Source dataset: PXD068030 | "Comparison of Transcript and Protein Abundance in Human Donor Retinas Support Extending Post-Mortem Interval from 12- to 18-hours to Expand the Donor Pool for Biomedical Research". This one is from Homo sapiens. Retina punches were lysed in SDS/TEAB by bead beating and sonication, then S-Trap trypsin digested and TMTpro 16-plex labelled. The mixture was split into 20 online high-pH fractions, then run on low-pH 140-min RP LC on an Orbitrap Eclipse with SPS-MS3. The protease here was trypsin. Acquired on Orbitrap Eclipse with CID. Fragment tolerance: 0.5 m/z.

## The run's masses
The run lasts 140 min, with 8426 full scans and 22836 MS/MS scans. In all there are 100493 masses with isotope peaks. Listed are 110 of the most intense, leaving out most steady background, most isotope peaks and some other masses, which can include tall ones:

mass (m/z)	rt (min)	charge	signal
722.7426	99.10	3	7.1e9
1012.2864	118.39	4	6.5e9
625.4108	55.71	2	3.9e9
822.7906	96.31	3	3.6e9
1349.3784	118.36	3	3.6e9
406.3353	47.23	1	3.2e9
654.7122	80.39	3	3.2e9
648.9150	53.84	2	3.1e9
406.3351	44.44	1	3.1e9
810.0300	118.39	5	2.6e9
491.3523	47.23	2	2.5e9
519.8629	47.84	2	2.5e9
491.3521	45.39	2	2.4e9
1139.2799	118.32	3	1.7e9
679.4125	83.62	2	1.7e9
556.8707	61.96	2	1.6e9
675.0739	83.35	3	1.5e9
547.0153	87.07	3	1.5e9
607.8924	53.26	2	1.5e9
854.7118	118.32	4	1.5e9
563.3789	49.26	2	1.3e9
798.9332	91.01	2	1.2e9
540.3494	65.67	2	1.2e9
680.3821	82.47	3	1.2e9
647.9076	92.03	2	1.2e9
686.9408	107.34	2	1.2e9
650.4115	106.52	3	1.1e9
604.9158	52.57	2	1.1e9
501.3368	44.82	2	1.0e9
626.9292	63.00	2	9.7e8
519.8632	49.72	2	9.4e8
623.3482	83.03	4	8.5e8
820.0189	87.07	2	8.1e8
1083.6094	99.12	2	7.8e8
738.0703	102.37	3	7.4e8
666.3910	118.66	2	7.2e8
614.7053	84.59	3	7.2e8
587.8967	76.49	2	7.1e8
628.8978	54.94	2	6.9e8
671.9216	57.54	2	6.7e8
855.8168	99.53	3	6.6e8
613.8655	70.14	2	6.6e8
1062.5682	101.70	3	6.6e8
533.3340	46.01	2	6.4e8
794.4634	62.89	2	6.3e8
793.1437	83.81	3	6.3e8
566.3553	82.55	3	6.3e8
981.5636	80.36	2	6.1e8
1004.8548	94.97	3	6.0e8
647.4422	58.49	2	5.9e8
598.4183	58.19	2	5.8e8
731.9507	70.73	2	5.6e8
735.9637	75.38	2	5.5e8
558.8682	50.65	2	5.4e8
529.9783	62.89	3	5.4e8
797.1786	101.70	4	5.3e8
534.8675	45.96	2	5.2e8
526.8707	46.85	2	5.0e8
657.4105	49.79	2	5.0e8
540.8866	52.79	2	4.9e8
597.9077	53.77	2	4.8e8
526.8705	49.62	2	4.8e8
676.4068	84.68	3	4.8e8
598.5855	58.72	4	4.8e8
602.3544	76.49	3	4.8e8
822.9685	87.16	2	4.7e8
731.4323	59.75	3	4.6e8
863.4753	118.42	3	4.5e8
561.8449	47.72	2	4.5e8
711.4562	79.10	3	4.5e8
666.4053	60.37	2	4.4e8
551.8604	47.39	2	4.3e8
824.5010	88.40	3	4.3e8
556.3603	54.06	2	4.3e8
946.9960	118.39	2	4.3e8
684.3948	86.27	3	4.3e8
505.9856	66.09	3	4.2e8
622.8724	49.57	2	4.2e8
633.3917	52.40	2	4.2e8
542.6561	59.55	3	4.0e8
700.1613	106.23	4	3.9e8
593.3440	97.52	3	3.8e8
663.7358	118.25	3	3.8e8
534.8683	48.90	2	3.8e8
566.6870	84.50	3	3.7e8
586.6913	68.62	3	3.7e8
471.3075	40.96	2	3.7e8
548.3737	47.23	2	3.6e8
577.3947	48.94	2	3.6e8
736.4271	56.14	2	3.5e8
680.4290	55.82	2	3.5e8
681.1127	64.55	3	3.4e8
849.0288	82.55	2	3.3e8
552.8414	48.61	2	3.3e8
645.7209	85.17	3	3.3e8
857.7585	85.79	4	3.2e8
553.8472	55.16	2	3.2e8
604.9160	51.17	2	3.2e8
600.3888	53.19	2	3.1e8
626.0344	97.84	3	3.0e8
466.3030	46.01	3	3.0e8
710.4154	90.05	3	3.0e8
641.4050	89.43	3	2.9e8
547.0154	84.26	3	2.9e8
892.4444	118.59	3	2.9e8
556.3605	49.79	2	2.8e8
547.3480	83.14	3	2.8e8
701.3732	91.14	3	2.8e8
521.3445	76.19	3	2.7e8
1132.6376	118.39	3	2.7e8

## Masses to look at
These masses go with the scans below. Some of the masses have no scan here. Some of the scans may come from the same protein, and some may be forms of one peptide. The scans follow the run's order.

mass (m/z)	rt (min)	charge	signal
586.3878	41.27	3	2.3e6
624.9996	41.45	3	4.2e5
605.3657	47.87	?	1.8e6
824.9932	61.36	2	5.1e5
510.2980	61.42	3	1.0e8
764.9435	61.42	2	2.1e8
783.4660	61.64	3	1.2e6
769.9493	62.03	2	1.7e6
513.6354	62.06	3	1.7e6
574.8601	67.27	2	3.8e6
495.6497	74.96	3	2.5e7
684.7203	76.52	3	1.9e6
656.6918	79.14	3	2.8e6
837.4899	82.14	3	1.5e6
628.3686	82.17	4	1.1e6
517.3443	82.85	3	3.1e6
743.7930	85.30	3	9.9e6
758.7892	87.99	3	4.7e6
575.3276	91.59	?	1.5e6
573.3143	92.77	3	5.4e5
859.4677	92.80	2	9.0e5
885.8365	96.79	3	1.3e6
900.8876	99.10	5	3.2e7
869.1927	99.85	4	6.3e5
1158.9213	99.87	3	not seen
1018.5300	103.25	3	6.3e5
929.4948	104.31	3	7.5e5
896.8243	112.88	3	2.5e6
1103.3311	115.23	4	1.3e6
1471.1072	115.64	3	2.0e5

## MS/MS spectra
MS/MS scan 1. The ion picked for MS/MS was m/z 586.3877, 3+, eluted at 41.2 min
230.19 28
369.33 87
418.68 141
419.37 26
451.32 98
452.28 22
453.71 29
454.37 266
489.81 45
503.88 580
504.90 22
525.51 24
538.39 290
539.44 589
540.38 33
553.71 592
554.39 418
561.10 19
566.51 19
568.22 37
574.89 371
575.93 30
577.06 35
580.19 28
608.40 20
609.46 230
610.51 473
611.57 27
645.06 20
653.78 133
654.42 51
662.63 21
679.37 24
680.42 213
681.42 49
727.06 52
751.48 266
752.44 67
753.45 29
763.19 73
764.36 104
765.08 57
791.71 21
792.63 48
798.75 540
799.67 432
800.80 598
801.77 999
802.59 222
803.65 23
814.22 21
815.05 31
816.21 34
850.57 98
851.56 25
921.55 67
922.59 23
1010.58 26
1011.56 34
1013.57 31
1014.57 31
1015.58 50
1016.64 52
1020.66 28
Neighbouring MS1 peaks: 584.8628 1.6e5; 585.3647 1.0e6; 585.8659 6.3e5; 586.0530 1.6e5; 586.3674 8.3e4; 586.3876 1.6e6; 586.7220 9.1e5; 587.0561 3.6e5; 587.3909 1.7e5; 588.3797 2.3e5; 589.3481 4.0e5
Peptide call: [+304.2071]-K[+304.2071]VAVAAASK[+304.2071]
Match probability: 99%
Assignments:
* 539.44 = b5(2+)
* 503.88 = b4(2+)
* 610.51 = b7(2+)
* 574.89 = b6(2+)
* 538.39 = y2
* 751.48 = y5
* 454.37 = b3(2+)
* 609.46 = y3
* 680.42 = y4
* 418.68 = b2(2+)
* 653.78 = b8(2+)
* 451.32 = y1
* 850.57 = y6
* 369.33 = b1(2+)
* 752.44 = y5 M+1
* 921.55 = y7
* 681.42 = y4 M+1
* 1020.66 = y8
* 851.56 = y6 M+1
* 922.59 = y7 M+1

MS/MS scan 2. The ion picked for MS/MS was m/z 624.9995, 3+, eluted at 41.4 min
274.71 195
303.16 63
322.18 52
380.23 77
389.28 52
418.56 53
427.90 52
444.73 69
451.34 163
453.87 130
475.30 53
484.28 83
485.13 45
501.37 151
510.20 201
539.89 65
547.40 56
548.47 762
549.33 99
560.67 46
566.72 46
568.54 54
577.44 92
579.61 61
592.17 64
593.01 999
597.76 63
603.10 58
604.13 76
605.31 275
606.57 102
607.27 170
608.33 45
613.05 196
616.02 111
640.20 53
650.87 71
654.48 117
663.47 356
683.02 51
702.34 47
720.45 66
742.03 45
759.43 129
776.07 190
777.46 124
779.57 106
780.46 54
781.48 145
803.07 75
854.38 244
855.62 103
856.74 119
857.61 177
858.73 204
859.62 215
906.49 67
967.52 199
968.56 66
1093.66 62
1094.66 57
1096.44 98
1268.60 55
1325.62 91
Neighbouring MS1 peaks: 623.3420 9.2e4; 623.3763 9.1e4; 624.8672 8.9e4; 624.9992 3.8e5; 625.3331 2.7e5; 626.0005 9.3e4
Peptide call: IHC[+57.0215]TQTLLEGDGPK[+304.2071]
Match probability: 99%
Assignments:
* 548.47 = y2
* 663.47 = b12(2+)
* 605.31 = y3
* 854.38 = b7
* 510.20 = y7(2+)
* 967.52 = b8
* 274.71 = y2(2+)
* 451.34 = y1
* 501.37 = y7-H2O(2+)
* 453.87 = y6(2+)
* 759.43 = y5-H2O
* 777.46 = y5
* 654.48 = b12-H2O(2+)
* 549.33 = y2 M+1
* 1096.44 = b9
* 577.44 = b10(2+)
* 1325.62 = b12
* 484.28 = b8(2+) or a4
* 803.07 = y12-H2O(2+)
* 906.49 = y6
* 968.56 = b8 M+1
* 720.45 = y4
* 539.89 = b9-H2O(2+)
* 1268.60 = b11
* 640.20 = b5
* 475.30 = b8-H2O(2+)
* 427.90 = b7(2+)
* 389.28 = y5(2+)
* 702.34 = y4-H2O

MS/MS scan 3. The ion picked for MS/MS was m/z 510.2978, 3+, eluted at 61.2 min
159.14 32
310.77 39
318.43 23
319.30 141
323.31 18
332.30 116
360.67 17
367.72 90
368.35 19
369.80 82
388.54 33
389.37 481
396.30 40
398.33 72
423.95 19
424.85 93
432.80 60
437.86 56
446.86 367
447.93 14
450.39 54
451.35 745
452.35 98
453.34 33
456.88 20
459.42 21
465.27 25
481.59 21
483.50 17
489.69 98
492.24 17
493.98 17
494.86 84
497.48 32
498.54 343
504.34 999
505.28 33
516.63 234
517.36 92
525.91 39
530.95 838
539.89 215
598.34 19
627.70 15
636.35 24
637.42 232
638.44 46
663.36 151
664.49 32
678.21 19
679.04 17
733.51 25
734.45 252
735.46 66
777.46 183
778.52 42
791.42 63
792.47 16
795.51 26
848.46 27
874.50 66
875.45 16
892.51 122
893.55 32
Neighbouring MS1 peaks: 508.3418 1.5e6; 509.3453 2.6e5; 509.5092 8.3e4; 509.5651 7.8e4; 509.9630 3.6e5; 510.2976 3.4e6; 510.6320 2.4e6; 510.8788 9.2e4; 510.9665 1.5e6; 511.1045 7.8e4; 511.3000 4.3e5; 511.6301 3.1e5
Peptide call: [+304.2071]-PNFAGTWK[+304.2071]
Match probability: 99%
Assignments:
* 504.34 = prec-H2O(3+)
* 530.95 = b7-H2O(2+)
* 451.35 = y1
* 389.37 = y4-H2O(2+)
* 446.86 = b6(2+)
* 498.54 = y6-H2O(2+)
* 734.45 = b4
* 637.42 = y2
* 539.89 = b7(2+)
* 777.46 = y4-H2O
* 663.36 = b3
* 319.30 = y2(2+)
* 892.51 = b6
* 332.30 = b3(2+)
* 452.35 = y1 M+1
* 424.85 = y5-H2O(2+)
* 367.72 = b4(2+)
* 369.80 = y3(2+)
* 398.33 = y4(2+)
* 874.50 = b6-H2O
* 735.46 = b4 M+1
* 791.42 = b5
* 437.86 = b6-H2O(2+)
* 638.44 = y2 M+1
* 778.52 = y4-H2O M+1
* 396.30 = b5(2+)
* 664.49 = b3 M+1
* 159.14 = Imm-W
* 893.55 = b6 M+1
* 795.51 = y4
* 792.47 = b5 M+1

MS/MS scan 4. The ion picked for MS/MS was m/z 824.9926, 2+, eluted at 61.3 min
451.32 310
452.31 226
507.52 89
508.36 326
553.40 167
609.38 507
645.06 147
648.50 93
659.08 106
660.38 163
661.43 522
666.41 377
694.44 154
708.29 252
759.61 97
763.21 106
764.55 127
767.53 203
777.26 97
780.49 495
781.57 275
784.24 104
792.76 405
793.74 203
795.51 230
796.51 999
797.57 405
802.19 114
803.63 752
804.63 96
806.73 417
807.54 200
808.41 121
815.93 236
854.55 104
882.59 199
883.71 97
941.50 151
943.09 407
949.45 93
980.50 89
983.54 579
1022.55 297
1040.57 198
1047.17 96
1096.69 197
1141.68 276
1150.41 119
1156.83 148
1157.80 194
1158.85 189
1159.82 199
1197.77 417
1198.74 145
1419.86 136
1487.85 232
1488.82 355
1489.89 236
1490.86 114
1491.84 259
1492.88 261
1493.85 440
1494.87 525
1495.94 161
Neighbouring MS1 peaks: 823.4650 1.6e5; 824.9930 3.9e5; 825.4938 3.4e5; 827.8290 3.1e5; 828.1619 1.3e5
Peptide call: [+304.2071]-FTITSSVTGK[+304.2071]
Match probability: 99%
Assignments:
* 983.54 = y7
* 609.38 = y3
* 1197.77 = y9
* 666.41 = b3
* 508.36 = y2
* 451.32 = y1
* 1022.55 = b7-H2O
* 1141.68 = b8
* 815.93 = prec-H2O(2+)
* 795.51 = y5
* 452.31 = b1
* 767.53 = b4
* 882.59 = y6
* 1040.57 = b7
* 1096.69 = y8
* 553.40 = b2
* 941.50 = b6
* 854.55 = b5
* 883.71 = y6 M+1
* 648.50 = b3-H2O

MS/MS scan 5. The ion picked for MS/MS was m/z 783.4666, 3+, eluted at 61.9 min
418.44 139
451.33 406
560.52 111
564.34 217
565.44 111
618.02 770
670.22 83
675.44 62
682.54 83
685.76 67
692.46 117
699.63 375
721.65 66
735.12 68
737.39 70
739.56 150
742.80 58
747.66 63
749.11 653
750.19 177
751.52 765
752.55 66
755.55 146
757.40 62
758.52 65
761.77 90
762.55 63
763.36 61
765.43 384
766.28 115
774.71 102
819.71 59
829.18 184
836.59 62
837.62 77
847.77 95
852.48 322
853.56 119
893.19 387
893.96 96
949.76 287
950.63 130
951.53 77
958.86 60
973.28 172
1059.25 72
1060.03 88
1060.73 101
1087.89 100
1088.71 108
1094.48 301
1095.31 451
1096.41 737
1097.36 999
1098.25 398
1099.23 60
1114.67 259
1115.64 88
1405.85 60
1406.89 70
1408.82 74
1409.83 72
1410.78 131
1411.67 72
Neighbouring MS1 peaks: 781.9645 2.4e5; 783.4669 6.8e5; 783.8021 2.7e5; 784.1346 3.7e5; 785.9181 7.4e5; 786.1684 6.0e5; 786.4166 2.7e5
Peptide call: [+304.2071]-VK[+304.2071]PSVDYVC[+57.0215]QLK[+304.2071]
Match probability: 99%
Assignments:
* 618.02 = b6(2+)
* 749.11 = b8(2+)
* 451.33 = y1
* 893.19 = b10(2+)
* 699.63 = b7(2+)
* 852.48 = y4
* 949.76 = b11(2+)
* 1114.67 = y6
* 564.34 = y2
* 829.18 = b9(2+)
* 973.28 = y11(2+)
* 853.56 = y4 M+1
* 692.46 = y3
* 560.52 = b5(2+)
* 1115.64 = y6 M+1
* 836.59 = b2
* 675.44 = y3-NH3

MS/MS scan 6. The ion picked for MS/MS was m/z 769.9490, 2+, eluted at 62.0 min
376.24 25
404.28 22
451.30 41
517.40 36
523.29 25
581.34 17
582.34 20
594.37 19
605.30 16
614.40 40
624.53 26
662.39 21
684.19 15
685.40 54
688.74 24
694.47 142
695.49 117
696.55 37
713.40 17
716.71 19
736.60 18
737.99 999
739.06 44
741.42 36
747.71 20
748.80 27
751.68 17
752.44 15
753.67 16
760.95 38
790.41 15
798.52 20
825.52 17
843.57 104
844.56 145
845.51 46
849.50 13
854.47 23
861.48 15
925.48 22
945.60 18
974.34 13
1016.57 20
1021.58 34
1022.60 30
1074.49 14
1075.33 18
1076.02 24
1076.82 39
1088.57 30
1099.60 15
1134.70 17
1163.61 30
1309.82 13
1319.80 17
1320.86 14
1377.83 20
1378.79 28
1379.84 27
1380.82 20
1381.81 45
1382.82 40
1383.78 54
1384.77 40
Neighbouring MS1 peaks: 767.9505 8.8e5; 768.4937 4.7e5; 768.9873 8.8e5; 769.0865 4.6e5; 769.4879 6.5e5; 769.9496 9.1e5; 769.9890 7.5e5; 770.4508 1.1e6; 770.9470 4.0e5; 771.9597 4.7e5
Peptide call: [+304.2071]-AFAM[+15.9949]IAYK[+304.2071]
Match probability: 90%
Assignments:
* 685.40 = y3
* 451.30 = y1
* 614.40 = y2
* 760.95 = prec-H2O(2+)
* 741.42 = b4
* 1088.57 = b7
* 1163.61 = y7
* 523.29 = b2
* 376.24 = b1
* 854.47 = b5
* 925.48 = b6
* 582.34 = y7(2+)
* 1016.57 = y6

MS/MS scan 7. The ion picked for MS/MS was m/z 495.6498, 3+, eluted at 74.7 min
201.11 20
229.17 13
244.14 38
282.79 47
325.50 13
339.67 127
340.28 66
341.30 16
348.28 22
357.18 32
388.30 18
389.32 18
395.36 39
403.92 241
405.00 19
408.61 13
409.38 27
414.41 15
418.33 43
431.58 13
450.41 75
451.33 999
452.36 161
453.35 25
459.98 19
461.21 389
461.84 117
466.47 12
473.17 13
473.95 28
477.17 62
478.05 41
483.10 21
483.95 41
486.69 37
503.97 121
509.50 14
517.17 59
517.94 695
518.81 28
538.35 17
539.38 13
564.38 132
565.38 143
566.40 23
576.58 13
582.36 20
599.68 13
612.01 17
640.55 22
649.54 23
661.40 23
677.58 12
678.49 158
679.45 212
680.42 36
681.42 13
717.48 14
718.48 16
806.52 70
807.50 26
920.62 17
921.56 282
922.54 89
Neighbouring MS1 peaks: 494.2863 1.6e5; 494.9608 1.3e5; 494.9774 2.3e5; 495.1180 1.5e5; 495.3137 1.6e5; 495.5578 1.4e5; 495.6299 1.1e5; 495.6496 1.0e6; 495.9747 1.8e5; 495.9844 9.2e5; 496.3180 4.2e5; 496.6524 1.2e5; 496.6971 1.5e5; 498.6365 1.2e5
Peptide call: [+304.2071]-IFLQDIK[+304.2071]
Match probability: 55%
Other contenders: [+304.2071]-FLNELLK[+304.2071] [20%]; [+304.2071]-FLNELIK[+304.2071] [10%]
Assignments, assuming the first:
* 451.33 = y1
* 517.94 = b6(2+)
* 461.21 = b5(2+) or y5(2+)
* 921.56 = b5
* 403.92 = b4(2+)
* 679.45 = y3
* 452.36 = y1 M+1
* 678.49 = b3
* 565.38 = b2
* 564.38 = y2
* 922.54 = b5 M+1
* 806.52 = b4
* 282.79 = y2(2+)
* 418.33 = b1
* 680.42 = y3 M+1
* 566.40 = b2 M+1
* 920.62 = y5

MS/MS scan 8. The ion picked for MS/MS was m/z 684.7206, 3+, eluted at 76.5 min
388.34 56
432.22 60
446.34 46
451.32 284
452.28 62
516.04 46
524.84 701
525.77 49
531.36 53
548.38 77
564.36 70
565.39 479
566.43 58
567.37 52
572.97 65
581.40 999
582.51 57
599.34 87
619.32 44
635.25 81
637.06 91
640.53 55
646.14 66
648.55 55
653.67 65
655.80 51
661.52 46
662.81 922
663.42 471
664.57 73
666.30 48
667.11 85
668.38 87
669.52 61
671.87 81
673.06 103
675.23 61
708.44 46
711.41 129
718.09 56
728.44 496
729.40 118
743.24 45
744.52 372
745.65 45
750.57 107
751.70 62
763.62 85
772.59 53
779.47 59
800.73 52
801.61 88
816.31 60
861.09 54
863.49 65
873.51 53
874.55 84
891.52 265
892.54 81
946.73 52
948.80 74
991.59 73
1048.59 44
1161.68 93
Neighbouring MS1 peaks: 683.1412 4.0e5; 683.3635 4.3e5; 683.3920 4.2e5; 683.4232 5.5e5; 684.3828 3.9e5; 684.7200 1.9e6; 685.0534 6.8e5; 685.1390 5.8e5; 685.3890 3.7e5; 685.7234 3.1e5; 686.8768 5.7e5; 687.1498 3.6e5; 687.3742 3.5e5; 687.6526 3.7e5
Peptide call: [+304.2071]-C[+57.0215]LTALQGLYYNK[+304.2071]
Match probability: 99%
Assignments:
* 581.40 = b8(2+)
* 662.81 = b9(2+)
* 524.84 = b7(2+)
* 728.44 = y3
* 565.39 = y2
* 744.52 = b10(2+)
* 451.32 = y1
* 891.52 = y4
* 711.41 = y3-NH3
* 729.40 = y3 M+1
* 750.57 = b4
* 1161.68 = b8
* 801.61 = b11(2+)
* 874.55 = y4-NH3
* 892.54 = y4 M+1
* 548.38 = y2-NH3
* 991.59 = b6
* 863.49 = b5
* 452.28 = y1 M+1
* 751.70 = b4 M+1
* 566.43 = y2 M+1
* 531.36 = y6(2+)
* 873.51 = y4-H2O
* 1048.59 = b7

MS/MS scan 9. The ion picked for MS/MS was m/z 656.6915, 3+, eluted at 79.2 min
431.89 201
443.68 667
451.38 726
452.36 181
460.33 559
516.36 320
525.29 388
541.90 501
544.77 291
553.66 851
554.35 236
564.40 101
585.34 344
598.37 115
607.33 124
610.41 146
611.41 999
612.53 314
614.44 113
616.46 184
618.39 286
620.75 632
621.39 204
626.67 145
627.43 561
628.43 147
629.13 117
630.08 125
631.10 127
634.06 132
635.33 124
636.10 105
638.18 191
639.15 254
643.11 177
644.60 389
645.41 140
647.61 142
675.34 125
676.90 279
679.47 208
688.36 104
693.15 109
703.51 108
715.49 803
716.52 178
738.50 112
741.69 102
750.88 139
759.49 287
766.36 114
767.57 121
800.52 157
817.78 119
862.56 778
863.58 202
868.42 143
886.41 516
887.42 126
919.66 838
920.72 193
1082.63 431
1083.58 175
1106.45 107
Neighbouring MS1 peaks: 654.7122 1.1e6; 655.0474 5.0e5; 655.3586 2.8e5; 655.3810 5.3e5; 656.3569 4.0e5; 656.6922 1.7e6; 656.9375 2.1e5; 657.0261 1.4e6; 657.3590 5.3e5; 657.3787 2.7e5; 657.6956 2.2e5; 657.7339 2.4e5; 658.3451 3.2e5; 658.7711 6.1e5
Peptide call: [+304.2071]-VVLVFGYN[+0.9840]C[+57.0215]C[+57.0215]K[+304.2071]
Match probability: 99%
Assignments:
* 611.41 = y2
* 553.66 = y6(2+)
* 919.66 = b6
* 715.49 = b4
* 862.56 = b5
* 451.38 = y1
* 443.68 = y4(2+)
* 627.43 = y7(2+)
* 460.33 = b6(2+)
* 886.41 = y4
* 541.90 = b7(2+)
* 1082.63 = b7
* 525.29 = y5(2+)
* 612.53 = y2 M+1
* 759.49 = b10(2+)
* 676.90 = y8(2+)
* 679.47 = b9(2+)
* 863.58 = b5 M+1
* 431.89 = b5(2+)
* 920.72 = b6 M+1
* 616.46 = b3
* 452.36 = y1 M+1
* 716.52 = b4 M+1
* 1083.58 = b7 M+1
* 868.42 = y4-H2O
* 887.42 = y4 M+1
* 1106.45 = y6

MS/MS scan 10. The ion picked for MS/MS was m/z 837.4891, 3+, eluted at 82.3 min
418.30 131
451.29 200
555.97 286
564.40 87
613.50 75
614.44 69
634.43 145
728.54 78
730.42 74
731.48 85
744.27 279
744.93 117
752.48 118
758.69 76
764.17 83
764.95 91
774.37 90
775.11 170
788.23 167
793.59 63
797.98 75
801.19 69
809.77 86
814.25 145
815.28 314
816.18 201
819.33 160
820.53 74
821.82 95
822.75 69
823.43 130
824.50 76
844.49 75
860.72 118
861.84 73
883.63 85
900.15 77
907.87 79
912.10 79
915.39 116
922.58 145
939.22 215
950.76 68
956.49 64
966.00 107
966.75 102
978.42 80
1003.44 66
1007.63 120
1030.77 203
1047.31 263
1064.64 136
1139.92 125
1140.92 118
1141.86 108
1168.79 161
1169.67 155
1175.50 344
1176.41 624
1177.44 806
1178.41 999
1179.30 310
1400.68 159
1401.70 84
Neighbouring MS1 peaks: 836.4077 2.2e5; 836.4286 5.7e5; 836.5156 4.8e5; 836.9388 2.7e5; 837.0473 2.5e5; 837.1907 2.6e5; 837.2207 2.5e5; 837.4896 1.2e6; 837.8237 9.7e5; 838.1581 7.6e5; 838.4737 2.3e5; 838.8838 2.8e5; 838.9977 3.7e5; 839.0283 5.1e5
Peptide call: [+304.2071]-ISEPLYFMDNLK[+304.2071]K[+304.2071]
Match probability: 99%
Assignments:
* 555.97 = y4(2+)
* 1047.31 = y12(2+)
* 939.22 = y10(2+)
* 1030.77 = b12(2+)
* 451.29 = y1
* 1400.68 = b9
* 634.43 = b3
* 418.30 = b1
* 1007.63 = b6
* 752.48 = y7(2+)
* 883.63 = y2
* 731.48 = b4
* 1401.70 = b9 M+1
* 613.50 = y5(2+)
* 844.49 = b5
* 1003.44 = y11(2+)

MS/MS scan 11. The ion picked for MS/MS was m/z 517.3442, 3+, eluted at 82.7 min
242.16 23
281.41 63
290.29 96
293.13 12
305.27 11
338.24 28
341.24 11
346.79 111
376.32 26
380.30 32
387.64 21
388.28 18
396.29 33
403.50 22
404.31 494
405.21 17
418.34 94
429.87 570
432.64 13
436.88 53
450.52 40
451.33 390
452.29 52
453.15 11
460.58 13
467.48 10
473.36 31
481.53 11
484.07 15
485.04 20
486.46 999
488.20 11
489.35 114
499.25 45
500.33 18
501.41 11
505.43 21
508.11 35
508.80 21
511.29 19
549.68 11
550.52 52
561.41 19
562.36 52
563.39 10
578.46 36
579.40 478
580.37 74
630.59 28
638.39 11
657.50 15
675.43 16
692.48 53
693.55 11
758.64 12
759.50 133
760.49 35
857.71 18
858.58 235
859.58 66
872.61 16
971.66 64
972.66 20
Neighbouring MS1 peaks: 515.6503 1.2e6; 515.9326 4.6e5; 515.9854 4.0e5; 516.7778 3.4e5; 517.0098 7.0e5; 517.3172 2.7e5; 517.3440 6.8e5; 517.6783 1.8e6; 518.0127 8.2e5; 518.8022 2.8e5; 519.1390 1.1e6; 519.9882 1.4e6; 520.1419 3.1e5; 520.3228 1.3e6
Peptide call: [+304.2071]-LVLEVLQK[+304.2071]
Match probability: 90%
Other contenders: [+304.2071]-IIDLVLQK[+304.2071] [10%]
Assignments, assuming the first:
* 486.46 = b6(2+)
* 429.87 = b5(2+)
* 579.40 = y2
* 451.33 = y1
* 858.58 = b5
* 759.50 = b4
* 489.35 = a2
* 346.79 = y3(2+)
* 290.29 = y2(2+)
* 418.34 = b1
* 580.37 = y2 M+1
* 859.58 = b5 M+1
* 971.66 = b6
* 692.48 = y3
* 562.36 = y2-NH3
* 550.52 = b7(2+)
* 452.29 = y1 M+1
* 760.49 = b4 M+1
* 396.29 = y4(2+)
* 380.30 = b4(2+)
* 630.59 = b3
* 972.66 = b6 M+1
* 693.55 = y3 M+1
* 563.39 = y2-NH3 M+1

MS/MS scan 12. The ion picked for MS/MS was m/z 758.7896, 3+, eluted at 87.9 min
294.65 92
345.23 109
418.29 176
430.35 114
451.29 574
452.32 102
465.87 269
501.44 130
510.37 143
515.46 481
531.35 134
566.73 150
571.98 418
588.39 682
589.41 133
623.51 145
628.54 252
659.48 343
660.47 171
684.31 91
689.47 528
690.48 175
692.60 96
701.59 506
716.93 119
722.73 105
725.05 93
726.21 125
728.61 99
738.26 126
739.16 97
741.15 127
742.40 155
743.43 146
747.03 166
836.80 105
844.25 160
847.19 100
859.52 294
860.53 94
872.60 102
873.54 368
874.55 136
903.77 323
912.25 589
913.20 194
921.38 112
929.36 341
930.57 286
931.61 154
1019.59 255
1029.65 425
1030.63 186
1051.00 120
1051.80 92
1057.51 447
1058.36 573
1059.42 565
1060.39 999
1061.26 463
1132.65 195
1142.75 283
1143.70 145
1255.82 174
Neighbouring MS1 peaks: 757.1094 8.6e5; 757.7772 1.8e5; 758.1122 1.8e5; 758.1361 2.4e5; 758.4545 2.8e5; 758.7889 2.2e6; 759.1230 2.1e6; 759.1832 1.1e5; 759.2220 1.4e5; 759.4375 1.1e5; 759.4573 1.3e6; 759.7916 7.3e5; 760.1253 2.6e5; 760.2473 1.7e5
Peptide call: [+304.2071]-LLQVDGVILC[+57.0215]GLTHK[+304.2071]
Match probability: 99%
Assignments:
* 588.39 = y2
* 451.29 = y1
* 689.47 = y3
* 701.59 = y10(2+)
* 515.46 = b7(2+)
* 1029.65 = b7
* 571.98 = b8(2+)
* 873.54 = b5
* 659.48 = b3
* 929.36 = y14(2+)
* 903.77 = b14-H2O(2+)
* 859.52 = y5
* 1142.75 = b8
* 1019.59 = y6
* 628.54 = b9(2+)
* 1132.65 = y7
* 1030.63 = b7 M+1
* 418.29 = b1
* 690.48 = y3 M+1
* 1255.82 = b9
* 660.47 = b3 M+1
* 844.25 = b13(2+)
* 566.73 = y7(2+)
* 1143.70 = b8 M+1
* 623.51 = y8(2+)
* 510.37 = y6(2+)
* 874.55 = b5 M+1
* 531.35 = b2
* 589.41 = y2 M+1
* 430.35 = y5(2+)
* 345.23 = y3(2+)
* 872.60 = y13(2+)
* 452.32 = y1 M+1
* 692.60 = y10-H2O(2+)
* 860.53 = y5 M+1

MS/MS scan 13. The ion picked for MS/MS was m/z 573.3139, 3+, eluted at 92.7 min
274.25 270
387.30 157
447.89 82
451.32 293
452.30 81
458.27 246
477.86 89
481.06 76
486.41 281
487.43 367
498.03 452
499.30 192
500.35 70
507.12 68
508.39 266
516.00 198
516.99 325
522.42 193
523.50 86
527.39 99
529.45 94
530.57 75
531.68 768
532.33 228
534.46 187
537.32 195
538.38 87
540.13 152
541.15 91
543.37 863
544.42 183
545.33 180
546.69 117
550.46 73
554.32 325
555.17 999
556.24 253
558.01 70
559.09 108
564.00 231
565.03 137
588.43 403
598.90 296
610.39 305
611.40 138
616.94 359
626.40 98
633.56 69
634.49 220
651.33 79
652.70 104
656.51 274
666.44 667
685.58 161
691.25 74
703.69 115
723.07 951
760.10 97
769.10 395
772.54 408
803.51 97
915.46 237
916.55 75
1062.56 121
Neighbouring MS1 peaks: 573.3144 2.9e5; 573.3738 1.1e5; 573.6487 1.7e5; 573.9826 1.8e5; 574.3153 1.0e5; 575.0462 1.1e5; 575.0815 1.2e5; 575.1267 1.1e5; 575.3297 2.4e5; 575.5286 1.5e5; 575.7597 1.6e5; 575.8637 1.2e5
Peptide call: [+304.2071]-SSFC[+57.0215]EFIGVLVR
Match probability: 99%
Assignments:
* 723.07 = b10(2+)
* 543.37 = y5
* 531.68 = b6(2+)
* 666.44 = b9(2+)
* 772.54 = b11(2+)
* 588.43 = b7(2+)
* 616.94 = b8(2+)
* 451.32 = a2
* 486.41 = y4
* 656.51 = y6
* 274.25 = y2
* 915.46 = b5
* 544.42 = y5 M+1
* 387.30 = y3
* 1062.56 = b6
* 626.40 = b3
* 803.51 = y7
* 916.55 = b5 M+1

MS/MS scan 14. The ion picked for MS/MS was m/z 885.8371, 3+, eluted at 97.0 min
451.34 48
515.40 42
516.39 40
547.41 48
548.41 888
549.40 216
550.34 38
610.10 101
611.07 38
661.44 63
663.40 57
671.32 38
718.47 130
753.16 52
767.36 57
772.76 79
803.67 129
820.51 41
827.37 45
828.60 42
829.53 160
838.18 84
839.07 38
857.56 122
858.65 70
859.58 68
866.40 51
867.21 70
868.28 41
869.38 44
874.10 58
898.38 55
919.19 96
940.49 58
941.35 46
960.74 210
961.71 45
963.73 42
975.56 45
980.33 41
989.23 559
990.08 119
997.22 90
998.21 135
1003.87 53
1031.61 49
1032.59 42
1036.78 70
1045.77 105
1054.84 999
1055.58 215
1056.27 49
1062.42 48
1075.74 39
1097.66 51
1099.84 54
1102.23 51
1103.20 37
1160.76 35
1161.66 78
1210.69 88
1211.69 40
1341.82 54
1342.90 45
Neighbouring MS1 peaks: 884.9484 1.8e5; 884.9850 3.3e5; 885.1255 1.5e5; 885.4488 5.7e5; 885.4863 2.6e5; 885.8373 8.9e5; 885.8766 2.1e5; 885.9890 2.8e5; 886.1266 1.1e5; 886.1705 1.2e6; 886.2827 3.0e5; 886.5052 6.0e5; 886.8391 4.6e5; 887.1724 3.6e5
Peptide call: [+304.2071]-PLPSDIAVIMYTSGSTGLPK[+304.2071]
Match probability: 99%
Assignments:
* 1054.84 = b18(2+)
* 548.41 = y2
* 989.23 = b17-H2O(2+)
* 549.40 = y2 M+1
* 960.74 = b16-H2O(2+)
* 829.53 = y13(2+)
* 998.21 = b17(2+)
* 718.47 = y4
* 803.67 = b12(2+)
* 1045.77 = b18-H2O(2+)
* 919.19 = b15(2+)
* 1210.69 = b9
* 838.18 = b13-H2O(2+)
* 661.44 = y3
* 1341.82 = b10
* 1097.66 = b8
* 451.34 = y1
* 1342.90 = b10 M+1
* 515.40 = b2
* 1211.69 = b9 M+1

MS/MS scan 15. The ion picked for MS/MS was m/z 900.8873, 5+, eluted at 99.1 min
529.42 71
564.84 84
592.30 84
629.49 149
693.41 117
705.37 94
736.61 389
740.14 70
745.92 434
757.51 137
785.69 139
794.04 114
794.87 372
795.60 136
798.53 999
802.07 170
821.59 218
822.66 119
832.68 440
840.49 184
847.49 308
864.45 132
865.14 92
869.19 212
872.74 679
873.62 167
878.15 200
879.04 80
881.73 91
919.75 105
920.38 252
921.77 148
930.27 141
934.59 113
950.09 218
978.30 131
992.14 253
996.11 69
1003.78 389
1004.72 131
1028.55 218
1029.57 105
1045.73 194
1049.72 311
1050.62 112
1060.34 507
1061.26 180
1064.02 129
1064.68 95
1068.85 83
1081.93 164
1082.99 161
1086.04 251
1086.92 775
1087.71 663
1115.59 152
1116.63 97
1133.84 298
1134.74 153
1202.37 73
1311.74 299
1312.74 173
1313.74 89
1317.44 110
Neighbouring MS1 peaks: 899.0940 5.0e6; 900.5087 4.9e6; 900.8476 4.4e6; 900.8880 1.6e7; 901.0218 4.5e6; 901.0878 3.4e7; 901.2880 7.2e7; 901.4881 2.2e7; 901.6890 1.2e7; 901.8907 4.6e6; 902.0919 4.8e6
Peptide call: unknown

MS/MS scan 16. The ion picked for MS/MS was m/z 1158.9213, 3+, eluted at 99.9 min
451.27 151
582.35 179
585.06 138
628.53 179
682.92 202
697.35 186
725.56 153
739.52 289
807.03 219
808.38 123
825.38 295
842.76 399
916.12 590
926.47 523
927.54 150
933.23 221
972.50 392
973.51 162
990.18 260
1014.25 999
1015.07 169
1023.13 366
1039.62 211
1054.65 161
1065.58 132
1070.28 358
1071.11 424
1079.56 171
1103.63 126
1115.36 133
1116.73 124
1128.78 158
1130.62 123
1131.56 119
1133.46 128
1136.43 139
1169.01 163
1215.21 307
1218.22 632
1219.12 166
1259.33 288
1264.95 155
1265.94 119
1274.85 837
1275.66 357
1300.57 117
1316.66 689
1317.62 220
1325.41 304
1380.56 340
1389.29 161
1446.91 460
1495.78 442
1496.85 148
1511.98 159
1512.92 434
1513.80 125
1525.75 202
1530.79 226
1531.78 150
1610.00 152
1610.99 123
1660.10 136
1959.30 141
Peptide call: [+304.2071]-GYGLC[+57.0215]HGSAGNAYAFLTLYNLTQDMK[+304.2071] via the M+1 peak
Match probability: 98%
Assignments:
* 1014.25 = b17-H2O(2+)
* 1274.85 = b21(2+)
* 1316.66 = y8
* 1218.22 = b20(2+)
* 916.12 = b15(2+)
* 926.47 = y5
* 1446.91 = y23(2+) or b24(2+)
* 842.76 = b14(2+)
* 972.50 = b16(2+)
* 1023.13 = b17(2+)
* 1325.41 = b22(2+)
* 825.38 = y4
* 1530.79 = y10
* 1317.62 = y8 M+1
* 807.03 = b13(2+)
* 1039.62 = y6
* 697.35 = y3
* 582.35 = y2 or b3
* 1079.56 = b18(2+)
* 1389.29 = b23(2+)
* 725.56 = b12(2+)
* 451.27 = y1
* 927.54 = y5 M+1
* 1531.78 = y10 M+1
* 1136.43 = b8
* 808.38 = y4-NH3

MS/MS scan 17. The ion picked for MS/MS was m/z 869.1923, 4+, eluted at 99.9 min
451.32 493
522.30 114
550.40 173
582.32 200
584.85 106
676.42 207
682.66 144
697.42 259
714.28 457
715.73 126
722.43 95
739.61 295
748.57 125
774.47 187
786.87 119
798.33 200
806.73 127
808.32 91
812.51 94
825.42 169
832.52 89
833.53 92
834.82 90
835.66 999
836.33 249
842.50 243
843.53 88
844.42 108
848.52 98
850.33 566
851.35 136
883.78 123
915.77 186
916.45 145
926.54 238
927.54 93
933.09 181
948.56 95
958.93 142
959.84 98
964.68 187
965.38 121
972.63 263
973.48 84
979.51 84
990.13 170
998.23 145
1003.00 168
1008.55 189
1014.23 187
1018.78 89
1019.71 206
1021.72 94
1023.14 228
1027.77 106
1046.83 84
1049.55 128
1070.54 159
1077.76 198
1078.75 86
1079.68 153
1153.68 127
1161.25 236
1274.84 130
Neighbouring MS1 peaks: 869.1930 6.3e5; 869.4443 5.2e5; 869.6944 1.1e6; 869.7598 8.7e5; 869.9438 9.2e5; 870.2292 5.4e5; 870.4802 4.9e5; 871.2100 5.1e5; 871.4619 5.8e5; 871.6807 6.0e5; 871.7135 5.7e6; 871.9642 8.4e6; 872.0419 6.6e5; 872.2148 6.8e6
Peptide call: [+304.2071]-GYGLC[+57.0215]HGSAGNAYAFLTLYNLTQDMK[+304.2071]
Match probability: 99%
Assignments:
* 451.32 = y1
* 972.63 = b16(2+)
* 697.42 = y3
* 842.50 = b14(2+)
* 926.54 = y5
* 1023.14 = b17(2+)
* 582.32 = y2 or b3
* 825.42 = y4
* 1079.68 = b18(2+)
* 1274.84 = b21(2+)
* 1049.55 = b7
* 1153.68 = y7
* 927.54 = y5 M+1
* 833.53 = b14-H2O(2+)

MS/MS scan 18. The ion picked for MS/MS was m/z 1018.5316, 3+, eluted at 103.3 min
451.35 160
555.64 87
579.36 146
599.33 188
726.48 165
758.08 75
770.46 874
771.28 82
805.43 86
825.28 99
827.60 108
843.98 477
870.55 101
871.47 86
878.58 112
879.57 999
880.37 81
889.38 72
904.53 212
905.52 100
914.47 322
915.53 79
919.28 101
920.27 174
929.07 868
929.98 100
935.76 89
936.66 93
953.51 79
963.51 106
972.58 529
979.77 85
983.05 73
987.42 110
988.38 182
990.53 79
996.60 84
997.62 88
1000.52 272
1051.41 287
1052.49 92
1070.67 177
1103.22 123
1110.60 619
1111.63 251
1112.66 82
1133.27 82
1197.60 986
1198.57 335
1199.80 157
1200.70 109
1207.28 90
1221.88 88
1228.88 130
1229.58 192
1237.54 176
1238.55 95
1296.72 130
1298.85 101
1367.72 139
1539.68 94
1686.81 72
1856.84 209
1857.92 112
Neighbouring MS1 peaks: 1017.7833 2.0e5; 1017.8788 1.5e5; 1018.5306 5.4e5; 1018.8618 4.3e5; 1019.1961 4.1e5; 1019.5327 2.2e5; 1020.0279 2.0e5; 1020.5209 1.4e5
Peptide call: [+304.2071]-NWAEVFGEGNMFAVSPVSTFQK[+304.2071]
Match probability: 99%
Assignments:
* 879.57 = b13(2+)
* 1197.60 = y8
* 770.46 = b11(2+)
* 929.07 = b14(2+)
* 1110.60 = y7
* 972.58 = b15(2+)
* 843.98 = b12(2+)
* 1198.57 = y8 M+1
* 914.47 = y5
* 1051.41 = b6
* 1111.63 = y7 M+1
* 904.53 = b5
* 1856.84 = b14
* 599.33 = y8(2+)
* 1070.67 = b17(2+)
* 1237.54 = b8
* 726.48 = y3
* 451.35 = y1
* 579.36 = y2
* 1367.72 = y10
* 1296.72 = y9
* 1857.92 = b14 M+1
* 963.51 = b15-H2O(2+)
* 870.55 = b13-H2O(2+)
* 905.52 = b5 M+1
* 1238.55 = b8 M+1
* 1539.68 = b11
* 1052.49 = b6 M+1
* 805.43 = b4
* 996.60 = y6-NH3
* 915.53 = y5 M+1
* 758.08 = y11(2+)
* 1686.81 = b12

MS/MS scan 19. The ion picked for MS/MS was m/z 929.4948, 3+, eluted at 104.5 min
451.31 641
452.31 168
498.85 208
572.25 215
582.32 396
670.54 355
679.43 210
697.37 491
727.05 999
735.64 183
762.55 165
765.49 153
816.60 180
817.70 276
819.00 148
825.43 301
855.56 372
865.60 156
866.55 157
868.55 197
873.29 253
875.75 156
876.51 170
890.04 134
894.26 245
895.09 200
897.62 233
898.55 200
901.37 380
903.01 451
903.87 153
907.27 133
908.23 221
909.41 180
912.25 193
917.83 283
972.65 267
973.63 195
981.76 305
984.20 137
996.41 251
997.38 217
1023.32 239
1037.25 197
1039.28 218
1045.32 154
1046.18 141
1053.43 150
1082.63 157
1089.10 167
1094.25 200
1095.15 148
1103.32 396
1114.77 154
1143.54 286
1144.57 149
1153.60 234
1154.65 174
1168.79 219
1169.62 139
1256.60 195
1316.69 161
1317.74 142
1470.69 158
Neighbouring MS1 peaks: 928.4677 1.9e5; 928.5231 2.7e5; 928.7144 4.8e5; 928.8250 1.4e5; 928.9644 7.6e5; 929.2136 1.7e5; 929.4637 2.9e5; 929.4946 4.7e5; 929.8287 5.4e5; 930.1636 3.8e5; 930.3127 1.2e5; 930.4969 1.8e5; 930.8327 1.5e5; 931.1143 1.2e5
Relative to scan 17, this peptide measures about 687.28 Da lighter. Recurring here: scan 17's y1, y3, y4 and y7.
Peptide call: [+304.2071]-GSAGNAYAFLTLYNLTQDMK[+304.2071]
Match probability: 99%
Assignments:
* 727.05 = b12-H2O(2+)
* 451.31 = y1
* 697.37 = y3
* 582.32 = y2
* 1103.32 = b18(2+)
* 670.54 = b11-H2O(2+)
* 981.76 = b16(2+)
* 825.43 = y4
* 1143.54 = b9
* 817.70 = b13(2+)
* 972.65 = b16-H2O(2+)
* 996.41 = b8
* 1153.60 = y7
* 1168.79 = b19(2+)
* 679.43 = b11(2+) or y3-H2O
* 1094.25 = b18-H2O(2+)
* 1256.60 = b10
* 1154.65 = y7 M+1
* 452.31 = y1 M+1
* 1316.69 = y8
* 1470.69 = b12
* 865.60 = b14-H2O(2+)
* 1144.57 = b9 M+1
* 1317.74 = y8 M+1

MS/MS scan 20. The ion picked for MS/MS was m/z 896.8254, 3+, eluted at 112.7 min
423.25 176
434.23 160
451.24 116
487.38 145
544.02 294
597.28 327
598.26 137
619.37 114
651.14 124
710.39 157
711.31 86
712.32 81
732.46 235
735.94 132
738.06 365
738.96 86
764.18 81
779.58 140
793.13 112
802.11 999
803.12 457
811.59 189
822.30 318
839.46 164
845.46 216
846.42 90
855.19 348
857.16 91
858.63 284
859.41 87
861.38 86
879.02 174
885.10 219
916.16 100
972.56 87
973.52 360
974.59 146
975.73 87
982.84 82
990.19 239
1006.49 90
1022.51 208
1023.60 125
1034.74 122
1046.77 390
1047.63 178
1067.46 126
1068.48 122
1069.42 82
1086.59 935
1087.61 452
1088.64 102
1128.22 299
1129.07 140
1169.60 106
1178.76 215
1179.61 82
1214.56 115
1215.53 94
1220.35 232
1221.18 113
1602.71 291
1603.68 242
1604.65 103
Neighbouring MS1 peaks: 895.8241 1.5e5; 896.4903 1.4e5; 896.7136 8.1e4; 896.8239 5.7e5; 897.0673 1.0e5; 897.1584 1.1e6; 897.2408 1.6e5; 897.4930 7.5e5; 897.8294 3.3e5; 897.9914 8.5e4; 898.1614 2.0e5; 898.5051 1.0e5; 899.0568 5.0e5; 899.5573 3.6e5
Peptide call: [+304.2071]-VTNLLQLPQYFDLEIYTTGR
Match probability: 99%
Assignments:
* 802.11 = y13(2+)
* 1086.59 = b7
* 1087.61 = b7 M+1
* 1046.77 = b15(2+)
* 738.06 = b10(2+)
* 973.52 = b6
* 597.28 = y5
* 822.30 = y7-NH3
* 1128.22 = b16(2+)
* 1602.71 = y13
* 858.63 = y14(2+)
* 1603.68 = y13 M+1
* 990.19 = b14(2+)
* 732.46 = b4
* 1220.35 = b18-H2O(2+)
* 845.46 = b5
* 1178.76 = b17(2+)
* 811.59 = b11(2+)
* 839.46 = y7
* 434.23 = y4
* 710.39 = y6
* 974.59 = b6 M+1
* 598.26 = y5 M+1
* 1067.46 = y9
* 1214.56 = y10
* 619.37 = b3
* 1169.60 = b17-H2O(2+)
* 1215.53 = y10 M+1
* 846.42 = b5 M+1
* 711.31 = y6 M+1

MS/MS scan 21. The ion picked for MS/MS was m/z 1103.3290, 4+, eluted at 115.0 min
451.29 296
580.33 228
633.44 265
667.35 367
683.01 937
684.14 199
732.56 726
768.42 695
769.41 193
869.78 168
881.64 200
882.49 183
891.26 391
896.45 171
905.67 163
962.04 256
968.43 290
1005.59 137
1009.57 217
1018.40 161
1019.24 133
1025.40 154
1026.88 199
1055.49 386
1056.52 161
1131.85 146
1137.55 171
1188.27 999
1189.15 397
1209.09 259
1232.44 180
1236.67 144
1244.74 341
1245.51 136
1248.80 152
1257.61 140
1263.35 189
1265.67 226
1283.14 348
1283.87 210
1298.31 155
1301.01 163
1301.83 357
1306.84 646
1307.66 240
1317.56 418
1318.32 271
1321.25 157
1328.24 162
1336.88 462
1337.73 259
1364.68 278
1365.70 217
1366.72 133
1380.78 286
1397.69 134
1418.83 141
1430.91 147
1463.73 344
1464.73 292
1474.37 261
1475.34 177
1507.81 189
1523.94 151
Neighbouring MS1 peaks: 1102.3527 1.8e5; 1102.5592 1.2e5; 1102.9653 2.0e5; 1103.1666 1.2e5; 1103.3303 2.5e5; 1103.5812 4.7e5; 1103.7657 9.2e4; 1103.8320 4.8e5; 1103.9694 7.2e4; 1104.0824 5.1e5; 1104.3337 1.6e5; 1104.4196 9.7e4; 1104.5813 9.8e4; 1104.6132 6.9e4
Peptide call: [+304.2071]-VGASNYLQQVVSTFSDM[+15.9949]NIILAGGQVDNLSSLTSEK[+304.2071]
Match probability: 99%
Assignments:
* 1188.27 = b19(2+)
* 683.01 = b10(2+)
* 732.56 = b11(2+)
* 768.42 = y4
* 1306.84 = y22(2+)
* 1336.88 = b22(2+)
* 1055.49 = y7
* 667.35 = y3
* 1463.73 = b11
* 1244.74 = b20(2+)
* 451.29 = y1
* 1464.73 = b11 M+1
* 968.43 = y6
* 1364.68 = b10
* 1474.37 = y25(2+)
* 962.04 = y16(2+)
* 580.33 = y2
* 1265.67 = b9
* 1009.57 = b7
* 1365.70 = b10 M+1
* 769.41 = y4 M+1
* 1263.35 = y21(2+)
* 896.45 = b6
* 1137.55 = b8
* 1301.01 = b21(2+)
* 905.67 = y15(2+)
* 1056.52 = y7 M+1
* 1523.94 = y26(2+)
* 1430.91 = y24(2+)
* 1131.85 = b18(2+) or y19(2+)
* 1397.69 = y10

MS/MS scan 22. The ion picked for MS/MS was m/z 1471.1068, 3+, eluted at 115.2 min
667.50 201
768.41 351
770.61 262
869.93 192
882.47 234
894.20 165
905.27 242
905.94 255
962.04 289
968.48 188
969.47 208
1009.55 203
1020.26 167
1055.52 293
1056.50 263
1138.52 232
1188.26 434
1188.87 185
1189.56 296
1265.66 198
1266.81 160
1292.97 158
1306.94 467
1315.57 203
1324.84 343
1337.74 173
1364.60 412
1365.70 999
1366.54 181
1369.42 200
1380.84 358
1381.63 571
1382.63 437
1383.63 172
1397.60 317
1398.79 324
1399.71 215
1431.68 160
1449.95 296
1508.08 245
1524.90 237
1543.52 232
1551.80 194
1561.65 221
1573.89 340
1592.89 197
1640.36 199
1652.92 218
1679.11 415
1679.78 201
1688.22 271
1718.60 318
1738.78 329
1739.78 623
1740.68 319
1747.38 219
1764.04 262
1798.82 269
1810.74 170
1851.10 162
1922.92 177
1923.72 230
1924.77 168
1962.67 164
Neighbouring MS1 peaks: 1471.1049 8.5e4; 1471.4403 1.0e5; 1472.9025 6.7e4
Peptide call: [+304.2071]-VGASNYLQQVVSTFSDM[+15.9949]NIILAGGQVDNLSSLTSEK[+304.2071] via the M+1 peak
Match probability: 50%
Other contenders: [+304.2071]-VGASNYLQ[+0.9840]QVVSTFSDM[+15.9949]NIILAGGQVDNLSSLTSEK[+304.2071] [10%]; [+304.2071]-VGASNYLQQVVSTFSDM[+15.9949]N[+0.9840]IILAGGQVDNLSSLTSEK[+304.2071] [10%]; [+304.2071]-VGASNYLQQVVSTFSDM[+15.9949]NIILAGGQVDN[+0.9840]LSSLTSEK[+304.2071] [5%]
Assignments, assuming the first:
* 1365.70 = b23(2+)
* 1306.94 = y22(2+)
* 1188.26 = b19(2+)
* 1364.60 = b10
* 768.41 = y4
* 1738.78 = y14
* 1398.79 = y10 M+1
* 1397.60 = y10
* 1055.52 = y7
* 962.04 = y16(2+)
* 1798.82 = b14
* 905.27 = y15(2+)
* 1923.72 = y16 M+1
* 1265.66 = b9
* 869.93 = y14(2+)
* 968.48 = y6
* 1922.92 = y16
* 1266.81 = b9 M+1

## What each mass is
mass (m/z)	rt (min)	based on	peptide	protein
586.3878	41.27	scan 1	[+304.2071]-K[+304.2071]VAVAAASK[+304.2071]	CRABP1
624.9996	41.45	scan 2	IHC[+57.0215]TQTLLEGDGPK[+304.2071]	CRABP1
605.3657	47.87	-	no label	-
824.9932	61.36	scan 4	[+304.2071]-FTITSSVTGK[+304.2071]	FRMPD2
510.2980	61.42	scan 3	[+304.2071]-PNFAGTWK[+304.2071]	CRABP1
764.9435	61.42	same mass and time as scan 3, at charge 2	[+304.2071]-PNFAGTWK[+304.2071]	CRABP1
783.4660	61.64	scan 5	[+304.2071]-VK[+304.2071]PSVDYVC[+57.0215]QLK[+304.2071]	LANCL1
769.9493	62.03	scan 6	[+304.2071]-AFAM[+15.9949]IAYK[+304.2071]	PCBP3
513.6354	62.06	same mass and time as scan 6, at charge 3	[+304.2071]-AFAM[+15.9949]IAYK[+304.2071]	PCBP3
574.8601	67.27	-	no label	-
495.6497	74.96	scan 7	[+304.2071]-IFLQDIK[+304.2071] (uncertain)	-
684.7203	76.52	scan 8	[+304.2071]-C[+57.0215]LTALQGLYYNK[+304.2071]	STAG2
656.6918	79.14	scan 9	[+304.2071]-VVLVFGYN[+0.9840]C[+57.0215]C[+57.0215]K[+304.2071]	FBXO22
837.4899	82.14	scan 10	[+304.2071]-ISEPLYFMDNLK[+304.2071]K[+304.2071]	SLC27A6
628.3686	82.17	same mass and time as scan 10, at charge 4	[+304.2071]-ISEPLYFMDNLK[+304.2071]K[+304.2071]	SLC27A6
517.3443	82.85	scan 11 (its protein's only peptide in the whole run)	[+304.2071]-LVLEVLQK[+304.2071]	ZW10 (rests on one peptide)
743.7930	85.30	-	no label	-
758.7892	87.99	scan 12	[+304.2071]-LLQVDGVILC[+57.0215]GLTHK[+304.2071]	FRMPD2 (or a close relative)
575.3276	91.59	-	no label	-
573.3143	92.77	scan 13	[+304.2071]-SSFC[+57.0215]EFIGVLVR	STAG2
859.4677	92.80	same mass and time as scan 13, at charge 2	[+304.2071]-SSFC[+57.0215]EFIGVLVR	STAG2
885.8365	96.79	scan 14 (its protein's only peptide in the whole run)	[+304.2071]-PLPSDIAVIMYTSGSTGLPK[+304.2071]	ACSL3 (rests on one peptide)
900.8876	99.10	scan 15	no label	-
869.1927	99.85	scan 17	[+304.2071]-GYGLC[+57.0215]HGSAGNAYAFLTLYNLTQDMK[+304.2071]	LANCL1
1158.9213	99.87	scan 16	[+304.2071]-GYGLC[+57.0215]HGSAGNAYAFLTLYNLTQDMK[+304.2071] via the M+1 peak	LANCL1
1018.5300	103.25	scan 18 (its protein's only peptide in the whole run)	[+304.2071]-NWAEVFGEGNMFAVSPVSTFQK[+304.2071]	USP24 (rests on one peptide)
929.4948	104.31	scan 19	[+304.2071]-GSAGNAYAFLTLYNLTQDMK[+304.2071]	LANCL1
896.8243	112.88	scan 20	[+304.2071]-VTNLLQLPQYFDLEIYTTGR	STAG2
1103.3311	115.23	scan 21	[+304.2071]-VGASNYLQQVVSTFSDM[+15.9949]NIILAGGQVDNLSSLTSEK[+304.2071]	FBXO22
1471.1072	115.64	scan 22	[+304.2071]-VGASNYLQQVVSTFSDM[+15.9949]NIILAGGQVDNLSSLTSEK[+304.2071] via the M+1 peak (uncertain)	FBXO22, if the peptide is right

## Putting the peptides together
- Scans 1, 2 and 3: 3 peptides of Cellular retinoic acid-binding protein 1 (CRABP1, P29762). These scans cover residues 2-9, 31-39 and 94-107 of its 137 residues.
- Scans 4 and 12: 2 peptides of FERM and PDZ domain-containing protein 2 (FRMPD2, Q68DX3). These scans cover residues 603-612 and 1000-1014 of its 1309 residues. 1 of the peptides could also come from a close relative.
- Scans 5, 16, 17 and 19: 3 peptides of Glutathione S-transferase LANCL1 (LANCL1, O43813). These scans cover residues 244-255 and 318-343 of its 399 residues.
- Scans 8, 13 and 20: 3 peptides of Cohesin subunit SA-2 (STAG2, Q8N3U4). These scans cover residues 173-184, 347-358 and 585-604 of its 1231 residues.
- Scans 9 and 21: 2 peptides of F-box only protein 22 (FBXO22, Q8NEZ5). These scans cover residues 219-265 of its 403 residues. Scan 22 may belong here too.